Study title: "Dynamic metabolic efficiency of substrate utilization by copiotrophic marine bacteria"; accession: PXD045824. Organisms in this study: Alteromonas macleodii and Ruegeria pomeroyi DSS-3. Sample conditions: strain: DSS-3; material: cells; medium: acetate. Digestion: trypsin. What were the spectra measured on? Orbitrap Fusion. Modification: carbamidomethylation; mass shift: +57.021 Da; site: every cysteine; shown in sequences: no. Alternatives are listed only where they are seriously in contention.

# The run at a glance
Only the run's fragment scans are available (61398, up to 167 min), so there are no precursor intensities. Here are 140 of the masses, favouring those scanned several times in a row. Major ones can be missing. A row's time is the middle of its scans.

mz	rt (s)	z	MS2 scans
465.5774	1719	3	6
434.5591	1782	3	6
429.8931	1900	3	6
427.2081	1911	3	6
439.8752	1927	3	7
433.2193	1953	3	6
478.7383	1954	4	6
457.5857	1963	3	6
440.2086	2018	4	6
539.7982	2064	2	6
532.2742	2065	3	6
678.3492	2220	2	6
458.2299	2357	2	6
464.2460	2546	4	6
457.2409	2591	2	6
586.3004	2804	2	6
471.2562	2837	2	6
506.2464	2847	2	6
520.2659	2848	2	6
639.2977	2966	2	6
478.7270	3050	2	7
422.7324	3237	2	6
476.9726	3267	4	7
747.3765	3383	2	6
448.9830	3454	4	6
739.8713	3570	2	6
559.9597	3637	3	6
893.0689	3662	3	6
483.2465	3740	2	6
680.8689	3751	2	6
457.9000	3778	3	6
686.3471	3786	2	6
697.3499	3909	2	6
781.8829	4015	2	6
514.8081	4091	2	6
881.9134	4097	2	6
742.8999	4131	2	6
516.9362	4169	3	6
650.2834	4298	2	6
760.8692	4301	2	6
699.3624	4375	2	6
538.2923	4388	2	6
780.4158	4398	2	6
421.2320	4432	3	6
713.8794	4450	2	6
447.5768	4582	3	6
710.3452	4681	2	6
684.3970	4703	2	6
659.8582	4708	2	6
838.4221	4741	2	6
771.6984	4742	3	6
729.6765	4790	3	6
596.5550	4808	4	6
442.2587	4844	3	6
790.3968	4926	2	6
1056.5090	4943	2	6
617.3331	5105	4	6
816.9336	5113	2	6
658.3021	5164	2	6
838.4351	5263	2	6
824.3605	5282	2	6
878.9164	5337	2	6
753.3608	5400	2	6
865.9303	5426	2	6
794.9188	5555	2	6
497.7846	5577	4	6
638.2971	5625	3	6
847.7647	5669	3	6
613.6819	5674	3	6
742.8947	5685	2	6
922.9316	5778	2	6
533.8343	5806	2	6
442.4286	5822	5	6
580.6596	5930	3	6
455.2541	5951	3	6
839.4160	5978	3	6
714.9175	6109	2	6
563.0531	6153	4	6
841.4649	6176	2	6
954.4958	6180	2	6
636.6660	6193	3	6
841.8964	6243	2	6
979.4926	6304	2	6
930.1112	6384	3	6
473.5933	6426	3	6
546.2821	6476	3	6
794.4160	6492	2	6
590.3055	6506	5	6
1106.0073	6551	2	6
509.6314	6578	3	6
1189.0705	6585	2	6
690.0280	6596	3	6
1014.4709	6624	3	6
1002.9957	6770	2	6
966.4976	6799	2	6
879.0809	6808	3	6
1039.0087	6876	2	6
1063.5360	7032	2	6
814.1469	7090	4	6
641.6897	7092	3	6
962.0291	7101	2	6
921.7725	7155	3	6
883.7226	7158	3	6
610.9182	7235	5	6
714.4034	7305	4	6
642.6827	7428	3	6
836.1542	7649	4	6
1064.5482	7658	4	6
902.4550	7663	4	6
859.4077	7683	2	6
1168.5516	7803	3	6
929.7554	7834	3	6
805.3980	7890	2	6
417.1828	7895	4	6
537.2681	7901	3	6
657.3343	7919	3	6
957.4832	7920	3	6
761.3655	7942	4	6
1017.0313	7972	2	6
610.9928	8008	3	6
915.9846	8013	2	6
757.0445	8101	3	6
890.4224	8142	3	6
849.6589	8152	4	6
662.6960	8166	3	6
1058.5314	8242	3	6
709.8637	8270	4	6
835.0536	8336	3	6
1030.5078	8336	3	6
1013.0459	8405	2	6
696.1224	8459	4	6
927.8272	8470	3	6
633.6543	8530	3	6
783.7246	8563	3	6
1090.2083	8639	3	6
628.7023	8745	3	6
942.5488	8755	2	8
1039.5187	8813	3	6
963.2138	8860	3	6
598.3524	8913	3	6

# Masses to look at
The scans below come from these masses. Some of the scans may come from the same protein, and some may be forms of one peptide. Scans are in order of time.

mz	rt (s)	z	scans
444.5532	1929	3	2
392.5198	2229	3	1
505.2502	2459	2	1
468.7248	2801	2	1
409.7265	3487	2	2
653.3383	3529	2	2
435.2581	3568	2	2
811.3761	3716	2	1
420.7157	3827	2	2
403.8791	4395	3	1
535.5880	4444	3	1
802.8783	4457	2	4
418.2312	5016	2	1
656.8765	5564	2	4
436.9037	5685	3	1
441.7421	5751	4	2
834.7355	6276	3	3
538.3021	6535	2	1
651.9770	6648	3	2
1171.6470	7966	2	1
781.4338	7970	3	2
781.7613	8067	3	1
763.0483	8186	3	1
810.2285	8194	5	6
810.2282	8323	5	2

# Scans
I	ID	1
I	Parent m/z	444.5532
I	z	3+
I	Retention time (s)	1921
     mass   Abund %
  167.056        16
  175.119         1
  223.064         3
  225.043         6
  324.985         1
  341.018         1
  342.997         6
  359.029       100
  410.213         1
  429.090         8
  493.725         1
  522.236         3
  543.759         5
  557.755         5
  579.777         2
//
First choice: RDREWNEGAAK - 80%
From: Thioredoxin (SPO3423, Q5LMY9), if the peptide is right
Fragment matches: 557.755 = b9^2 | 522.236 = b8^2 | 493.725 = b7^2

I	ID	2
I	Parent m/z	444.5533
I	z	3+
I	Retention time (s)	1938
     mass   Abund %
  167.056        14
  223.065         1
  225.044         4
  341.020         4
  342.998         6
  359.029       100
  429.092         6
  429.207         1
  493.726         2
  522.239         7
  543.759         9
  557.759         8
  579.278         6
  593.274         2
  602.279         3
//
First choice: RDREWNEGAAK - 90%
From: Thioredoxin (SPO3423, Q5LMY9)
Fragment matches: 557.759 = b9^2 | 522.239 = b8^2 | 579.278 = y10-18^2 | 593.274 = b10^2 | 493.726 = b7^2 | 429.207 = b6^2

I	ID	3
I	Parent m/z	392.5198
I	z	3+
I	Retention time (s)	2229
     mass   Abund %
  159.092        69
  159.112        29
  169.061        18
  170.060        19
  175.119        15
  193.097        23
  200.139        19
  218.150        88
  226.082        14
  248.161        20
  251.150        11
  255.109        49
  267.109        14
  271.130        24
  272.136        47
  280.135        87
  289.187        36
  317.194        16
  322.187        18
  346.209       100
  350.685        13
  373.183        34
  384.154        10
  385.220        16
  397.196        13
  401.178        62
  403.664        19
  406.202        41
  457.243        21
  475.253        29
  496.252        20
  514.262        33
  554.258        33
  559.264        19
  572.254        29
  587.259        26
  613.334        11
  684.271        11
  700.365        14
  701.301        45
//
First choice: DREWNEGAAK - 99%
From: Thioredoxin (SPO3423, Q5LMY9)
Fragment matches: 346.209 = y4 | 218.150 = y2 | 159.092 = W immonium | 401.178 = b3 | 255.109 = b2-17 | 272.136 = b2 | 701.301 = b5 | 289.187 = y3 | 373.183 = a3 | 475.253 = y5 | 587.259 = b4 | 457.243 = y5-18 | 559.264 = a4 | 200.139 = y2-18 | 684.271 = b5-17 | 384.154 = b3-17
Another precursor seems to contribute: EGYESVEHTK, charge 3, m/z 393.52; its peaks: 248.161 = y2 | 385.220 = y3 | 514.262 = y4 | 613.334 = y5 | 700.365 = y6

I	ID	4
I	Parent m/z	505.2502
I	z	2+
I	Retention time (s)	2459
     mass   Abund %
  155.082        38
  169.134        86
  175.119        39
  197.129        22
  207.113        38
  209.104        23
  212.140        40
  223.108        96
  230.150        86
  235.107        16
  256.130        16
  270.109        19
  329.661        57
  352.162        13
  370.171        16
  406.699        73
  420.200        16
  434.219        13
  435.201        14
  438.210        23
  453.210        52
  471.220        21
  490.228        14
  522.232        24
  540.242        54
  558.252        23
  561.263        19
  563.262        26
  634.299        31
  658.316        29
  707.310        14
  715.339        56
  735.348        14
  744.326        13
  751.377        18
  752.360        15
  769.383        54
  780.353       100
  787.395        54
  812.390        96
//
First choice: TKPGTGGTSFG - 60%
From: DUF1330 domain-containing protein (SPO2906, Q5LPE2), if the peptide is right
Fragment matches: 780.353 = y9 | 223.108 = y2 | 230.150 = b2 | 787.395 = b9 | 769.383 = b9-18 | 212.140 = b2-18 | 471.220 = int(PGTGGT) | 370.171 = int(PGTGG) | 256.130 = int(PGT)
Another precursor seems to contribute: AHGATPGDATAEQMR, charge 3, m/z 504.90; its peaks: 175.119 = y1 | 209.104 = b2 | 434.219 = y3 | 438.210 = b5 | 563.262 = y4 | 634.299 = y5 | 707.310 = b8 | 735.348 = y6

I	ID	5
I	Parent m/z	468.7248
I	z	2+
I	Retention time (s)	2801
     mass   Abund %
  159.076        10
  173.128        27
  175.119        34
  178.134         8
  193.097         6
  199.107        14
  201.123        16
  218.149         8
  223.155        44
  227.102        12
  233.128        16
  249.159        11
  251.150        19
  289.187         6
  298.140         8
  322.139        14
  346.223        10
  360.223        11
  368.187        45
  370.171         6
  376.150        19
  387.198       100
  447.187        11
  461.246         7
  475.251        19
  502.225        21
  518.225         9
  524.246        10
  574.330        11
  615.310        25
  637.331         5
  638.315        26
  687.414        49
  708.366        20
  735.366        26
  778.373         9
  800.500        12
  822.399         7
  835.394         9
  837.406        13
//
First choice: TGYIDPDR - 99%
From: DUF1330 domain-containing protein (SPO2906, Q5LPE2)
Fragment matches: 387.198 = y3 | 175.119 = y1 | 615.310 = y5 | 502.225 = y4 | 322.139 = b3 | 159.076 = b2 | 778.373 = y6 | 835.394 = y7 | 370.171 = y3-17
Another precursor seems to contribute: ISPYDAAAK, charge 2, m/z 468.25; its peaks: 201.123 = b2 | 218.149 = y2 | 289.187 = y3 | 360.223 = y4 | 475.251 = y5 | 638.315 = y6 | 735.366 = y7 | 822.399 = y8

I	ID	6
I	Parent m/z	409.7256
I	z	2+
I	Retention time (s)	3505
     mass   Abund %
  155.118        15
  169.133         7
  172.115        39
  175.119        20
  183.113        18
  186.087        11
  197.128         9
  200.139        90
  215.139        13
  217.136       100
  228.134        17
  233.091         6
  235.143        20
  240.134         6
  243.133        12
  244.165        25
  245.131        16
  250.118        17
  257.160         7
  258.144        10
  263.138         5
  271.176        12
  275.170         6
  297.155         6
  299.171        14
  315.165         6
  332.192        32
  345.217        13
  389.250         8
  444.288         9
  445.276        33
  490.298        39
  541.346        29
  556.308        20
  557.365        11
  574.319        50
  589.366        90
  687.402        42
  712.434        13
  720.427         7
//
First choice: MLELGQK - 99%
From: Thioredoxin (SPO3423, Q5LMY9)
Fragment matches: 217.136 = a2 | 574.319 = y5 | 687.402 = y6 | 445.276 = y4 | 332.192 = y3 | 556.308 = y5-18 | 245.131 = b2 | 299.171 = int(LGQ) | 258.144 = y2-17 | 257.160 = y2-18 | 315.165 = y3-17 | 275.170 = y2

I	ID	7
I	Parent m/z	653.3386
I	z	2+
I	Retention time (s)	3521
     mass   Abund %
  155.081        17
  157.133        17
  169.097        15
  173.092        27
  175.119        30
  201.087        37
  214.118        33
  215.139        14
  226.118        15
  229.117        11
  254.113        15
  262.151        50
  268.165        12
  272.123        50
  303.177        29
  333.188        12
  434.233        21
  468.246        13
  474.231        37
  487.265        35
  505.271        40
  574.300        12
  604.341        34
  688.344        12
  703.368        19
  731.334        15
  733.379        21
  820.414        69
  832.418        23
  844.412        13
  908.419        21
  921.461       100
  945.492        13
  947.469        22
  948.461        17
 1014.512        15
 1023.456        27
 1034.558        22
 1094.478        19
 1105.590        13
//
First choice: EAALTSEVAGTTR - 90%
From: tRNA modification GTPase MnmE (mnmE, Q5LLM7)
Fragment matches: 921.461 = y9 | 820.414 = y8 | 272.123 = b3 | 505.271 = y5 | 201.087 = b2 | 487.265 = y5-18 | 604.341 = y6 | 175.119 = y1 | 173.092 = a2 | 434.233 = y4 | 733.379 = y7 | 254.113 = b3-18 | 215.139 = int(LT) | 468.246 = b5-18 | 1105.590 = y11 | 229.117 = int(EV)

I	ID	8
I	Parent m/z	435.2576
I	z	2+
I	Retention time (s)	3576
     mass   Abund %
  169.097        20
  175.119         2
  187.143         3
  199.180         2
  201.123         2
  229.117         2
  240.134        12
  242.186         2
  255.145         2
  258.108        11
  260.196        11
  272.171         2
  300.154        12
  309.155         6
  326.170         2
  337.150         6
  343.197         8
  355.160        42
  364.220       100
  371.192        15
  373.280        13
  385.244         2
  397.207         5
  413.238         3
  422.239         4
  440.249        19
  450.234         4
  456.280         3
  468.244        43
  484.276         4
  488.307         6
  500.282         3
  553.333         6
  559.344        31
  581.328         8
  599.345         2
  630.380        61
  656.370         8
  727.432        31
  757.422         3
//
First choice: AAPAADLIK - 99%
From: Thioredoxin (SPO3423, Q5LMY9)
Fragment matches: 364.220 = y7^2 | 630.380 = y6 | 468.244 = int(PAADL) | 355.160 = int(PAAD) | 727.432 = y7 | 559.344 = y5 | 169.097 = int(AP) | 371.192 = int(AADL) | 373.280 = y3 | 240.134 = b3 | 300.154 = int(ADL) | 258.108 = int(AAD) | 260.196 = y2 | 581.328 = int(PAADLI) | 488.307 = y4 | 413.238 = int(ADLI) | 229.117 = int(DL) | 201.123 = int(DL-28) | 242.186 = y2-18

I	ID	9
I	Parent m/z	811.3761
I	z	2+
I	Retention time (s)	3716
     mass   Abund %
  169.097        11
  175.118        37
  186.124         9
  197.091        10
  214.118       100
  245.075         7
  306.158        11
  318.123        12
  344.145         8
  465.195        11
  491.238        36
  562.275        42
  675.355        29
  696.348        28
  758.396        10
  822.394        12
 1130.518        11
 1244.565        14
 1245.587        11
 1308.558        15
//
First choice: VNVDENQM[Oxidation]IAGQMR at M+1 - 99%
From: Thioredoxin (SPO3423, Q5LMY9)
Fragment matches: 214.118 = b2 | 562.275 = y5 | 175.118 = y1 | 491.238 = y4 | 675.355 = y6 | 1308.558 = y11 | 1244.565 = y11-64 | 822.394 = y7 | 306.158 = y2 | 1130.518 = b10 | 758.396 = y7-64 | 197.091 = b2-17 | 186.124 = a2 | 344.145 = int(VDE) | 245.075 = int(DE)

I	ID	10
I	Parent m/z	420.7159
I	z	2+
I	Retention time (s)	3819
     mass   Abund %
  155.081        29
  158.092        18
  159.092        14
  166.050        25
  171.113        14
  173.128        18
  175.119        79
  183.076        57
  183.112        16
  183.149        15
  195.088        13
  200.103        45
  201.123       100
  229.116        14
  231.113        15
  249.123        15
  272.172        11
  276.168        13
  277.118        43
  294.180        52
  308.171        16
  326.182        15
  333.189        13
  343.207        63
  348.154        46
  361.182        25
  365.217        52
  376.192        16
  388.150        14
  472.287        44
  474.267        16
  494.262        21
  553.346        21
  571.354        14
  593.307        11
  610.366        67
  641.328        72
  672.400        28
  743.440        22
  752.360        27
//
First choice: AQFEAFK - 95%
From: DUF1330 domain-containing protein (SPO2906, Q5LPE2)
Fragment matches: 641.328 = y5 | 183.076 = b2-17 | 365.217 = y3 | 294.180 = y2 | 348.154 = int(FEA) | 200.103 = b2 | 752.360 = y6-17 | 494.262 = y4 | 376.192 = y6-18^2 | 276.168 = y2-18

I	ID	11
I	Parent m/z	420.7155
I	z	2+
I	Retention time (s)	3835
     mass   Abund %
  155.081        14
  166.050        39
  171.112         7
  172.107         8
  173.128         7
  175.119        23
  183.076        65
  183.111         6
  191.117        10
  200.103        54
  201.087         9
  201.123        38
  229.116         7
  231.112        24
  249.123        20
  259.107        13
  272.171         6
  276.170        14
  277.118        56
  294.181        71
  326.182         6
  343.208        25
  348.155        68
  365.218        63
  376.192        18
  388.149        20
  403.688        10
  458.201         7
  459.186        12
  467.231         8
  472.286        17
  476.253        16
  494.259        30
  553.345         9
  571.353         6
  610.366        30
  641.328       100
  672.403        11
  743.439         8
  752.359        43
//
Same precursor as scan 10 and at about the same time. Recurring here: scan 10's b2, y2, y3, y4 and y5.
First choice: AQFEAFK - 99%
From: DUF1330 domain-containing protein (SPO2906, Q5LPE2)
Fragment matches: 641.328 = y5 | 294.181 = y2 | 348.155 = int(FEA) | 183.076 = b2-17 | 365.218 = y3 | 277.118 = int(FE) | 200.103 = b2 | 752.359 = y6-17 | 494.259 = y4 | 249.123 = int(FE-28) | 376.192 = y6-18^2 | 476.253 = y4-18 | 276.170 = y2-18 | 259.107 = int(FE-18) | 459.186 = b4-17 | 201.087 = int(EA) | 172.107 = a2 | 458.201 = b4-18

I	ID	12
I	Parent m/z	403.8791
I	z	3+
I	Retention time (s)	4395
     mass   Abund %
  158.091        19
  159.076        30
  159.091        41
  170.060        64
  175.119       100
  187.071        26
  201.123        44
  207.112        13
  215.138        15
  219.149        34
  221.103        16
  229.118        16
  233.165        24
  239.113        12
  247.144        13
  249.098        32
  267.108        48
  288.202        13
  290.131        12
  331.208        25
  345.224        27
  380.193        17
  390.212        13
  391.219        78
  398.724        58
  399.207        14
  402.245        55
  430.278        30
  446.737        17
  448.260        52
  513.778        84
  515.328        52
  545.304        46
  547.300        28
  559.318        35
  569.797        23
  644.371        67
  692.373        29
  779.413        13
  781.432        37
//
First choice: ADLEHEIAGVR - 99%
From: tRNA modification GTPase MnmE (mnmE, Q5LLM7)
Fragment matches: 175.119 = y1 | 391.219 = y7^2 | 644.371 = y6 | 402.245 = y4 | 515.328 = y5 | 781.432 = y7 | 159.076 = a2 | 187.071 = b2 | 331.208 = y3 | 569.797 = y10^2 | 158.091 = y1-17 | 380.193 = int(LEH) | 446.737 = y8-18^2

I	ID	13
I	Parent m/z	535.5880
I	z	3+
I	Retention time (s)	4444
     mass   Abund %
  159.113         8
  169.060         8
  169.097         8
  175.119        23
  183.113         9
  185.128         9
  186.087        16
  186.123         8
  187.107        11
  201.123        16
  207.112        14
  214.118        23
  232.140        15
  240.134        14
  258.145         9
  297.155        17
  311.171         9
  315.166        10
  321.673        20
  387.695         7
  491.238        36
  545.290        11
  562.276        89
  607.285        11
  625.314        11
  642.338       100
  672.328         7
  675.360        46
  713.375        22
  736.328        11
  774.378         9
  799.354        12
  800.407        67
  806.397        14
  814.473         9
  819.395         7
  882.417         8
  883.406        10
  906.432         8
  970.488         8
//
First choice: VNVDENQMIAGQMR - 90%
From: Thioredoxin (SPO3423, Q5LMY9)
Fragment matches: 562.276 = y5 | 675.360 = y6 | 491.238 = y4 | 214.118 = b2 | 175.119 = y1 | 806.397 = y7 | 799.354 = b7 | 186.123 = a2

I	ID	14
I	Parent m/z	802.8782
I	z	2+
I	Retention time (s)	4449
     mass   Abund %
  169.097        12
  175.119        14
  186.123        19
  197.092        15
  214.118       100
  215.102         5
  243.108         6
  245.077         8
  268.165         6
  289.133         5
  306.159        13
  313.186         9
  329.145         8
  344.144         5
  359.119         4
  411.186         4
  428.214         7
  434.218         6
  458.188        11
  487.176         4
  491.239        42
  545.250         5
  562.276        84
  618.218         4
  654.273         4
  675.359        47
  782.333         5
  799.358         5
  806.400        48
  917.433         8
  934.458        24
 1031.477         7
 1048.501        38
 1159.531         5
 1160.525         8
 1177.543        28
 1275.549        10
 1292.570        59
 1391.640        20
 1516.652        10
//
Same neutral mass as scan 13, at another charge and at about the same time. Recurring here: scan 13's b2, b7, y1, y4, y5, y6 and y7.
First choice: VNVDENQMIAGQMR - 99%
From: Thioredoxin (SPO3423, Q5LMY9)
Fragment matches: 214.118 = b2 | 562.276 = y5 | 1292.570 = y11 | 806.400 = y7 | 675.359 = y6 | 491.239 = y4 | 1048.501 = y9 | 1177.543 = y10 | 934.458 = y8 | 1391.640 = y12 | 186.123 = a2 | 197.092 = b2-17 | 175.119 = y1 | 306.159 = y2 | 458.188 = int(NVDE) | 1275.549 = y11-17 | 313.186 = b3 | 1160.525 = y10-17 | 917.433 = y8-17 | 329.145 = int(NVD) | 245.077 = int(DE) | 428.214 = b4 | 1031.477 = y9-17 | 243.108 = int(NQ) | 434.218 = y3 | 215.102 = int(VD) | 782.333 = b7-17 | 344.144 = int(VDE) | 1159.531 = y10-18 | 545.250 = y5-17 | 289.133 = y2-17 | 799.358 = b7 | 487.176 = int(DENQ) | 359.119 = int(DEN) | 411.186 = b4-17 | 654.273 = b6-17

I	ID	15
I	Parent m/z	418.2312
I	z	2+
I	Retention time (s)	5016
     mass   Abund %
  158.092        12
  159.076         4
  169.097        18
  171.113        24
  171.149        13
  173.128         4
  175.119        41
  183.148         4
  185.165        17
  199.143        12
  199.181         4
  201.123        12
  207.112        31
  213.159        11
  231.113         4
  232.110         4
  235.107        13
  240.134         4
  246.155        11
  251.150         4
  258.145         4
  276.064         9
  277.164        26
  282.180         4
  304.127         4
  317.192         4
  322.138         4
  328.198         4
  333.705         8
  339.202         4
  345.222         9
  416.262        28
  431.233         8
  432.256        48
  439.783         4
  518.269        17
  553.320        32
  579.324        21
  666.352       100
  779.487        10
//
First choice: no confident match
A peptide near this m/z would explain some peaks: GISFSLGR, charge 2, m/z 418.73; its peaks: 171.113 = b2 | 175.119 = y1 | 258.145 = b3 | 345.222 = y3 | 432.256 = y4 | 579.324 = y5 | 666.352 = y6

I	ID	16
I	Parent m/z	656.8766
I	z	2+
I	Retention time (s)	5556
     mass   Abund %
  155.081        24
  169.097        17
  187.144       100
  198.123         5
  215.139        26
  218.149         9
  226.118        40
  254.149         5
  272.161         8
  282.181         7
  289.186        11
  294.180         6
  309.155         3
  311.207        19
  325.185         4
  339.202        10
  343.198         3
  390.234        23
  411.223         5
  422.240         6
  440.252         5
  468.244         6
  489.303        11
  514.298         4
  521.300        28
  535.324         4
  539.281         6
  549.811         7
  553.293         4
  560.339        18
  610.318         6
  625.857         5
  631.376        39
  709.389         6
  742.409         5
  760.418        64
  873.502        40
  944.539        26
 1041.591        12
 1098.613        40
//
First choice: TLGPALEAAVTAAK - 99%
From: Thioredoxin (SPO3423, Q5LMY9)
Fragment matches: 187.144 = a2 | 760.418 = y8 | 226.118 = int(GPA) | 1098.613 = y12 | 873.502 = y9 | 631.376 = y7 | 521.300 = y11^2 | 215.139 = b2 | 944.539 = y10 | 155.081 = int(GP) | 390.234 = y4 | 560.339 = y6 | 169.097 = int(PA) | 1041.591 = y11 | 289.186 = y3 | 489.303 = y5 | 339.202 = int(LGPA) | 218.149 = y2 | 272.161 = b3 | 282.181 = int(PAL) | 549.811 = y12^2 | 422.240 = b5-18 | 440.252 = b5 | 254.149 = b3-18 | 411.223 = int(PALE) | 742.409 = y8-18 | 553.293 = int(PALEAA) | 535.324 = b6-18 | 343.198 = int(AAVT)

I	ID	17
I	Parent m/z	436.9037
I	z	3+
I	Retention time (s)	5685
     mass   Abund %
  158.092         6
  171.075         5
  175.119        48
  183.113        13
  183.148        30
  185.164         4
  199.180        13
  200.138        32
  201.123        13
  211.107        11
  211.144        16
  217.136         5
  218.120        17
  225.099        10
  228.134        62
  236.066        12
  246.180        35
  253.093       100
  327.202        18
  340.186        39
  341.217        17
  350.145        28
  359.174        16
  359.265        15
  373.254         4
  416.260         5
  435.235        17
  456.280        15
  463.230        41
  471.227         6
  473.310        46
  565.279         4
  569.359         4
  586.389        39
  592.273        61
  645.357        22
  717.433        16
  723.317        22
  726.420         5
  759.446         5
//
First choice: DHPIEMLNLVK - 99%
From: DUF1330 domain-containing protein (SPO2906, Q5LPE2)
Fragment matches: 253.093 = b2 | 228.134 = int(LN) | 592.273 = b5 | 473.310 = y4 | 463.230 = b4 | 586.389 = y5 | 340.186 = int(PIE) | 246.180 = y2 | 200.138 = int(LN-28) | 183.148 = int(PI-28) | 350.145 = b3 | 723.317 = b6 | 327.202 = int(NLV) | 341.217 = int(LNL) | 435.235 = a4 | 359.174 = int(MLN) | 717.433 = y6 | 211.144 = int(PI) | 456.280 = y4-17 | 359.265 = y3 | 225.099 = a2 | 471.227 = int(PIEM) | 569.359 = y5-17

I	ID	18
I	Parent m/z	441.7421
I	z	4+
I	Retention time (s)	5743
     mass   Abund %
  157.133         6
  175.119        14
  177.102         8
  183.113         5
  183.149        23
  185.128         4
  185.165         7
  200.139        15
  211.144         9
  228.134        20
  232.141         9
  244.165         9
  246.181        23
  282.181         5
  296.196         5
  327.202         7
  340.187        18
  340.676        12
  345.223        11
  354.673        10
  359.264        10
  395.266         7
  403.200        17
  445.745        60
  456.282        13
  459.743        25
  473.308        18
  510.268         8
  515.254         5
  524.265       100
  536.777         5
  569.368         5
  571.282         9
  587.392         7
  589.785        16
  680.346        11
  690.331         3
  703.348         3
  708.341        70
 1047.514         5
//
Compared with scan 17, this peptide measures about 455.25 Da heavier. The peaks in common include that scan's y2, y3 and y4. Moved by the same mass: that scan's b2 to 708.341 (b6 here), b5 to 1047.514 (b9 here).
First choice: ALDRDHPIEMLNLVK - 99%
From: DUF1330 domain-containing protein (SPO2906, Q5LPE2)
Fragment matches: 524.265 = b9^2 | 708.341 = b6 | 459.743 = b8^2 | 246.181 = y2 | 183.149 = int(PI-28) | 228.134 = int(LN) | 473.308 = y4 | 340.187 = int(PIE) | 403.200 = b7^2 | 589.785 = b10^2 | 200.139 = int(LN-28) | 456.282 = y4-17 | 680.346 = a6 | 359.264 = y3 | 354.673 = b6^2 | 571.282 = b5 | 211.144 = int(PI) | 327.202 = int(NLV) | 157.133 = a2 | 515.254 = b9-18^2 | 569.368 = y5-17 | 1047.514 = b9 | 185.128 = b2 | 690.331 = b6-18 | 703.348 = b12^2

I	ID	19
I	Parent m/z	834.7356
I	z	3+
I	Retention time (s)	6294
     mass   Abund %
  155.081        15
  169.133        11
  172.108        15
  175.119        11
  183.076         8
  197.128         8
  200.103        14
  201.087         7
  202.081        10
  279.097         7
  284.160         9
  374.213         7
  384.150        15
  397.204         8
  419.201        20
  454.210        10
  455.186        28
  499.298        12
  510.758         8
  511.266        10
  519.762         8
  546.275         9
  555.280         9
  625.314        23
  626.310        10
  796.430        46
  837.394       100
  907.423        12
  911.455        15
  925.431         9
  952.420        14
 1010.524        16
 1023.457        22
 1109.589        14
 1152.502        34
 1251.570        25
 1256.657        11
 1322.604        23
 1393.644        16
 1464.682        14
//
First choice: QASNAGPVAELAAAVEADPDNHQAR - 99%
From: Thioredoxin (SPO3423, Q5LMY9)
Fragment matches: 837.394 = y7 | 1152.502 = y10 | 455.186 = b5-17 | 1251.570 = y11 | 625.314 = y5 | 1322.604 = y12 | 1023.457 = y9 | 419.201 = y7^2 | 1393.644 = y13 | 172.108 = a2 | 384.150 = b4-17 | 155.081 = int(GP) | 952.420 = y8 | 200.103 = b2 | 1464.682 = y14 | 907.423 = b10-18 | 169.133 = int(PV-28) | 175.119 = y1 | 202.081 = int(SN) | 925.431 = b10 | 397.204 = int(PVAE) | 197.128 = int(PV) | 183.076 = b2-17 | 201.087 = int(AE) | 374.213 = y3

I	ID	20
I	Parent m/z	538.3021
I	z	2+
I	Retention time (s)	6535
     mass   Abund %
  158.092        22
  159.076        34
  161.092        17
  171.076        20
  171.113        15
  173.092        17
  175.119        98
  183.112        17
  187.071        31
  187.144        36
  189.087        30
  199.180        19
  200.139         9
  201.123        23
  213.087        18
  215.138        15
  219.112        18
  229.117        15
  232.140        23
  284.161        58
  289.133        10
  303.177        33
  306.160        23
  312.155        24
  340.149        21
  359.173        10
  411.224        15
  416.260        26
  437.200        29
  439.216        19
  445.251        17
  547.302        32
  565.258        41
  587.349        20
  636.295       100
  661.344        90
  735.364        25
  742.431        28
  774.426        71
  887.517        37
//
First choice: STLLNMLAGR - 99%
From: tRNA modification GTPase MnmE (mnmE, Q5LLM7)
Fragment matches: 175.119 = y1 | 661.344 = y6 | 774.426 = y7 | 284.161 = b3-18 | 887.517 = y8 | 187.144 = int(TL-28) | 303.177 = y3 | 547.302 = y5 | 189.087 = b2 | 416.260 = y4 | 232.140 = y2 | 158.092 = y1-17 | 171.076 = b2-18 | 161.092 = a2 | 215.138 = int(TL) | 359.173 = int(LNM)

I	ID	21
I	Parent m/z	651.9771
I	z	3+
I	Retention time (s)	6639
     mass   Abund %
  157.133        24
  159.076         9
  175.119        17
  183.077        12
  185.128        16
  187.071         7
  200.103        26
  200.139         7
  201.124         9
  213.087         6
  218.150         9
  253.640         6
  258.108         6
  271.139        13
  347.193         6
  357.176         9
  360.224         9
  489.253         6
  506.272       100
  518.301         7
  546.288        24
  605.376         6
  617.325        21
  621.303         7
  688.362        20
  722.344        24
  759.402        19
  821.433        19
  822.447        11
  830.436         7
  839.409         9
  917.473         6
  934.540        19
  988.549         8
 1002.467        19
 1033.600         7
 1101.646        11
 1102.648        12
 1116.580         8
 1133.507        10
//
First choice: YPSGHAFLEMVTDPAYR - 90%
From: DUF1330 domain-containing protein (SPO2906, Q5LPE2)
Fragment matches: 506.272 = y4 | 722.344 = y6 | 1002.467 = b9 | 175.119 = y1 | 1133.507 = b10 | 621.303 = y5 | 253.640 = y4^2
Another precursor seems to contribute: ALGDVTVLAAGASAAAAGEAAAK, charge 3, m/z 652.68; its peaks: 185.128 = b2 | 218.150 = y2 | 357.176 = b4 | 360.224 = y4 | 546.288 = y6 | 617.325 = y7 | 688.362 = y8 | 759.402 = y9 | 830.436 = y10 | 917.473 = y11

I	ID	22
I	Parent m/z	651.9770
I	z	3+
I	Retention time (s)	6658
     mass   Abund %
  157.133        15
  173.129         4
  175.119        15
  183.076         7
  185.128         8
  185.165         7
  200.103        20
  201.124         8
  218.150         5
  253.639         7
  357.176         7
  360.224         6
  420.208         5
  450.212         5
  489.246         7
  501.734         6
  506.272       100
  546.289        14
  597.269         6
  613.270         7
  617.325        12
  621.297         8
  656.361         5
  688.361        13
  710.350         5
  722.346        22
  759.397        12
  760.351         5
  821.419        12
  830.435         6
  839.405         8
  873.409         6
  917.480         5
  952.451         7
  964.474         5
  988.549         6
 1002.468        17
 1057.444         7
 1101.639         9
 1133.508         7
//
Same precursor as scan 21 and at about the same time. Recurring here: scan 21's b9, b10, y1, y4, y4^2, y5 and y6.
First choice: YPSGHAFLEMVTDPAYR - 99%
From: DUF1330 domain-containing protein (SPO2906, Q5LPE2)
Fragment matches: 506.272 = y4 | 722.346 = y6 | 1002.468 = b9 | 175.119 = y1 | 821.419 = y7 | 201.124 = int(VT) | 621.297 = y5 | 1133.508 = b10 | 489.246 = y4-17 | 952.451 = y8 | 253.639 = y4^2 | 613.270 = b6 | 873.409 = b8 | 501.734 = b9^2 | 760.351 = b7 | 450.212 = int(PSGHA) | 173.129 = int(VT-28)
Another precursor seems to contribute: ALGDVTVLAAGASAAAAGEAAAK, charge 3, m/z 652.68; its peaks: 185.128 = b2 | 218.150 = y2 | 357.176 = b4 | 360.224 = y4 | 546.289 = y6 | 617.325 = y7 | 656.361 = b7 | 688.361 = y8 | 759.397 = y9 | 830.435 = y10

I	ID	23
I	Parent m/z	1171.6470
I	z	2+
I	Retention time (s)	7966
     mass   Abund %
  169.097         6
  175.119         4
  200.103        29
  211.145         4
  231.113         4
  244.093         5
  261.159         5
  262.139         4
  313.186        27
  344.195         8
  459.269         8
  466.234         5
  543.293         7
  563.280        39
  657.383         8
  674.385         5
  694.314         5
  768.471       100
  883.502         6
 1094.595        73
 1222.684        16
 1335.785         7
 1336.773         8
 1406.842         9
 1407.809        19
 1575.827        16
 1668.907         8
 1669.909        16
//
First choice: AQLFTIFDALKPNDPIVLNGR - 99%
From: Thioredoxin (SPO3423, Q5LMY9)
Fragment matches: 768.471 = y7 | 1094.595 = y10 | 200.103 = b2 | 313.186 = b3 | 1222.684 = y11 | 1669.909 = y15 isotope | 1668.907 = y15 | 459.269 = y4 | 1335.785 = y12 | 543.293 = b5-18 | 883.502 = y8 | 674.385 = b6 | 261.159 = int(LF) | 211.145 = int(PI) | 175.119 = y1

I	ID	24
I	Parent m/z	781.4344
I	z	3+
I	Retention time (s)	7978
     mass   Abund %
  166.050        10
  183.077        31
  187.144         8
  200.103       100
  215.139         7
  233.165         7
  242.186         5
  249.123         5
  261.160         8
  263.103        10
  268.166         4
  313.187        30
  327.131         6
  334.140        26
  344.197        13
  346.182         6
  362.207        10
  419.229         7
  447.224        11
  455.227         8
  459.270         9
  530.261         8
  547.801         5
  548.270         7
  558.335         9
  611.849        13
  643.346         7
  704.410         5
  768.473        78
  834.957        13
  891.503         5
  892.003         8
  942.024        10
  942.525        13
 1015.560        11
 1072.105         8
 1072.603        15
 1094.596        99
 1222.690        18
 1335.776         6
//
Same neutral mass as scan 23, at another charge and at about the same time. Recurring here: that scan's b2, b3, y4, y7, y10, y11 and y12.
First choice: AQLFTIFDALKPNDPIVLNGR - 99%
From: Thioredoxin (SPO3423, Q5LMY9)
Fragment matches: 200.103 = b2 | 1094.596 = y10 | 768.473 = y7 | 183.077 = b2-17 | 313.187 = b3 | 334.140 = int(FDA) | 1222.690 = y11 | 1072.603 = y19^2 isotope | 834.957 = y15^2 | 344.197 = int(LFT-18) | 611.849 = y11^2 | 942.525 = b17^2 | 447.224 = int(IFDA) | 1015.560 = y18^2 | 362.207 = int(LFT) | 942.024 = y17^2 | 263.103 = int(FD) | 558.335 = y5 | 459.270 = y4 | 187.144 = int(TI-28) | 261.160 = int(LF) | 1072.105 = y19^2 | 455.227 = int(KPND) | 892.003 = y16^2 isotope | 233.165 = int(LF-28) | 215.139 = int(TI) | 327.131 = int(PND) | 1335.776 = y12 | 346.182 = y3 | 547.801 = y10^2 | 891.503 = y16^2 | 249.123 = int(FT) | 242.186 = int(LK)

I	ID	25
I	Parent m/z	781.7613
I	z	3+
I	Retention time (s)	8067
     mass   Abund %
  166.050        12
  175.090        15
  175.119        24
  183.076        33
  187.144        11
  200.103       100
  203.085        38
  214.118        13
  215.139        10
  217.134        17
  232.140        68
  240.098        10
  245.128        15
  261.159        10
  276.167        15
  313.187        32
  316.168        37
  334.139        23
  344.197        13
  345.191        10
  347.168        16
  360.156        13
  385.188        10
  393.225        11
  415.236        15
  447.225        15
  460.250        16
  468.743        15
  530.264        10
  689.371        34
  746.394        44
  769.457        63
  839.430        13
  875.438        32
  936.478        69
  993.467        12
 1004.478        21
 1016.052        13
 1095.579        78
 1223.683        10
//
Compared with scan 24, the neutral mass is about 0.98 Da heavier. Recurring here: scan 24's b2 and b3. Moved by the same mass, divided by the ion's charge: scan 24's y3 to 347.168, y7 to 769.457, y10 to 1095.579, y11 to 1223.683, y18^2 to 1016.052.
First choice: AQLFTIFDALKPNDPIVLN[Deamidated]GR - 99%
From: Thioredoxin (SPO3423, Q5LMY9)
Fragment matches: 200.103 = b2 | 1095.579 = y10 | 936.478 = b8 | 232.140 = y2 | 769.457 = y7 | 183.076 = b2-17 | 313.187 = b3 | 175.119 = y1 | 334.139 = int(FDA) | 347.168 = y3 | 460.250 = b4 | 447.225 = int(IFDA) | 1016.052 = y18^2 | 187.144 = int(TI-28) | 215.139 = int(TI) | 261.159 = int(LF) | 1223.683 = y11

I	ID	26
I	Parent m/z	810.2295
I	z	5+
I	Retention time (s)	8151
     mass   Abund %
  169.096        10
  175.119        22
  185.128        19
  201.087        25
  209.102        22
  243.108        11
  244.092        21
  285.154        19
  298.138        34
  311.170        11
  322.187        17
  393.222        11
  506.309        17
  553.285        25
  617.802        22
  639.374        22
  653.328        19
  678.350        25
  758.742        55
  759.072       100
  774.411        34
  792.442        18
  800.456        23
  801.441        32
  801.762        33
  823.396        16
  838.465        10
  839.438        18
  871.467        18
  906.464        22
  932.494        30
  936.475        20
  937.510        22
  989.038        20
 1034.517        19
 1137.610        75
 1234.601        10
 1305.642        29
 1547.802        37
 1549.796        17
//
First choice: AHIALGDLDQAEAILNGAPAEISTKPELEAAHAQLELAR - 99%
From: Thioredoxin (SPO3423, Q5LMY9)
Fragment matches: 759.072 = y21^3 isotope | 1137.610 = y21^2 | 758.742 = y21^3 | 1547.802 = y14 | 774.411 = y14^2 | 298.138 = int(PAE) | 801.441 = y23^3 | 932.494 = y17^2 | 1305.642 = b13 | 553.285 = b11^2 | 678.350 = b7 | 201.087 = int(AE) | 800.456 = y7 | 937.510 = y8 | 617.802 = b12^2 | 209.102 = b2 | 906.464 = b9 | 175.119 = y1 | 244.092 = int(DQ) | 989.038 = y18^2 | 1034.517 = b10 | 285.154 = int(LNG) | 185.128 = int(IA) | 653.328 = b13^2 | 839.438 = y24^3 | 506.309 = b5 | 322.187 = b3 | 393.222 = b4 | 243.108 = int(NGA) | 838.465 = y15^2 | 169.096 = int(AP) | 1234.601 = b12

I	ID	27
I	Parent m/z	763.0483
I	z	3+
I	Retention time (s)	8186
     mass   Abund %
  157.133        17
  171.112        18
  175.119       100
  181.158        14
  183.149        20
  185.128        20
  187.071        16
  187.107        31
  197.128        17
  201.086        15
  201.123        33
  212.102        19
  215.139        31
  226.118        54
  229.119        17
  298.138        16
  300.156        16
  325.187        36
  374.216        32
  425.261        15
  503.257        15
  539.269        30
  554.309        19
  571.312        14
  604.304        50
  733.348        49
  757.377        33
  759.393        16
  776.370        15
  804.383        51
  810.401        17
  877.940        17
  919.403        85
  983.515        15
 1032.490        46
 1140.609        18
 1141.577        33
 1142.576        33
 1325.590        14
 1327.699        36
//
First choice: MSLPQVEGLADLIDAETEAQR at M+1 - 90%
From: tRNA modification GTPase MnmE (mnmE, Q5LLM7)
Fragment matches: 175.119 = y1 | 919.403 = y8 | 226.118 = int(PQ) | 804.383 = y7 | 604.304 = y5 | 733.348 = y6 | 1032.490 = y9 | 325.187 = int(PQV) | 201.123 = int(SL) | 374.216 = y3 | 539.269 = b5-18 | 185.128 = int(LA) | 171.112 = int(GL) | 229.119 = int(VE) | 157.133 = int(LA-28) | 300.156 = int(EGL) | 187.071 = int(EG) | 201.086 = int(AE) | 503.257 = y4

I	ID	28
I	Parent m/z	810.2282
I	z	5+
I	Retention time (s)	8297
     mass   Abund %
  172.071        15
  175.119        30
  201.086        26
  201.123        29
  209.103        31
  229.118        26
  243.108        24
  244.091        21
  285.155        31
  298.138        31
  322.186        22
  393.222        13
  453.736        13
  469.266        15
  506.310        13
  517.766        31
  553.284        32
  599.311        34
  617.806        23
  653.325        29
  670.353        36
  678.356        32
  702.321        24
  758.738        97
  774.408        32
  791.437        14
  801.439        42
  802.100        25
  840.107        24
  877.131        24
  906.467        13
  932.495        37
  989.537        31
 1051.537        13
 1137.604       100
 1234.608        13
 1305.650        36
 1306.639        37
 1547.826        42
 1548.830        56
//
Same precursor as scan 26, but 2 min later. Recurring here: that scan's b13, b13^2, y1, y14, y14^2, y17^2, y21^2 and y21^3.
First choice: AHIALGDLDQAEAILNGAPAEISTKPELEAAHAQLELAR - 90%
From: Thioredoxin (SPO3423, Q5LMY9)
Fragment matches: 1137.604 = y21^2 | 758.738 = y21^3 | 1548.830 = y14 isotope | 1547.826 = y14 | 932.495 = y17^2 | 1305.650 = b13 | 678.356 = b7 | 553.284 = b11^2 | 774.408 = y14^2 | 517.766 = b10^2 | 298.138 = int(PAE) | 209.103 = b2 | 285.155 = int(LNG) | 175.119 = y1 | 653.325 = b13^2 | 201.123 = int(IS) | 201.086 = int(AE) | 229.118 = int(DL) | 243.108 = int(NGA) | 877.131 = y25^3 | 617.806 = b12^2 | 322.186 = b3 | 244.091 = int(DQ) | 172.071 = int(NG) | 469.266 = y8^2 | 791.437 = b8 | 506.310 = b5 | 906.467 = b9 | 393.222 = b4 | 1234.608 = b12 | 453.736 = b9^2

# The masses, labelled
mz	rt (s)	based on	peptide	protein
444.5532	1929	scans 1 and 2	RDREWNEGAAK	Thioredoxin (Q5LMY9)
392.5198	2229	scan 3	DREWNEGAAK	Thioredoxin (Q5LMY9)
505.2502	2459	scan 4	TKPGTGGTSFG (uncertain)	DUF1330 domain-containing protein (Q5LPE2), if the peptide is right
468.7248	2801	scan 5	TGYIDPDR	DUF1330 domain-containing protein (Q5LPE2)
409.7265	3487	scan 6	MLELGQK	Thioredoxin (Q5LMY9)
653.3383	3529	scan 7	EAALTSEVAGTTR	mnmE
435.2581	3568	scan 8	AAPAADLIK	Thioredoxin (Q5LMY9)
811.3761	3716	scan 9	VNVDENQM[Oxidation]IAGQMR at M+1	Thioredoxin (Q5LMY9)
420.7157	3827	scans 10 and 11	AQFEAFK	DUF1330 domain-containing protein (Q5LPE2)
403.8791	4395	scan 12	ADLEHEIAGVR	mnmE
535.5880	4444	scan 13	VNVDENQMIAGQMR	Thioredoxin (Q5LMY9)
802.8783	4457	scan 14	VNVDENQMIAGQMR	Thioredoxin (Q5LMY9)
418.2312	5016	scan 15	not assigned	-
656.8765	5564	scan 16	TLGPALEAAVTAAK	Thioredoxin (Q5LMY9)
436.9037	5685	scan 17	DHPIEMLNLVK	DUF1330 domain-containing protein (Q5LPE2)
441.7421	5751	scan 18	ALDRDHPIEMLNLVK	DUF1330 domain-containing protein (Q5LPE2)
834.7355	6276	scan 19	QASNAGPVAELAAAVEADPDNHQAR	Thioredoxin (Q5LMY9)
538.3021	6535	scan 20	STLLNMLAGR	mnmE
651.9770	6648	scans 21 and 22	YPSGHAFLEMVTDPAYR	DUF1330 domain-containing protein (Q5LPE2)
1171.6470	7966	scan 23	AQLFTIFDALKPNDPIVLNGR	Thioredoxin (Q5LMY9)
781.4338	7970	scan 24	AQLFTIFDALKPNDPIVLNGR	Thioredoxin (Q5LMY9)
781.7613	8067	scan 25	AQLFTIFDALKPNDPIVLN[Deamidated]GR	Thioredoxin (Q5LMY9)
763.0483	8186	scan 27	MSLPQVEGLADLIDAETEAQR at M+1	mnmE
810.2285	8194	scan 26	AHIALGDLDQAEAILNGAPAEISTKPELEAAHAQLELAR	Thioredoxin (Q5LMY9)
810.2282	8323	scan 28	AHIALGDLDQAEAILNGAPAEISTKPELEAAHAQLELAR	Thioredoxin (Q5LMY9)

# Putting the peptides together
- Scans 2, 3, 6, 8, 9, 13, 14, 16, 19, 23, 24, 25, 26 and 28: 9 peptides of Thioredoxin (SPO3423, Q5LMY9). These scans cover residues 1-16, 50-63, 71-84, 175-238 and 264-295 of its 304 residues. Scan 1 may belong here too.
- Scans 5, 10, 11, 17, 18, 21 and 22: 5 peptides of DUF1330 domain-containing protein (SPO2906, Q5LPE2). These scans cover residues 2-31 and 99-115 of its 143 residues. Scan 4 may belong here too.
- Scans 7, 12, 20 and 27: 4 peptides of tRNA modification GTPase MnmE (mnmE, Q5LLM7). These scans cover residues 118-138, 195-205 and 227-249 of its 428 residues.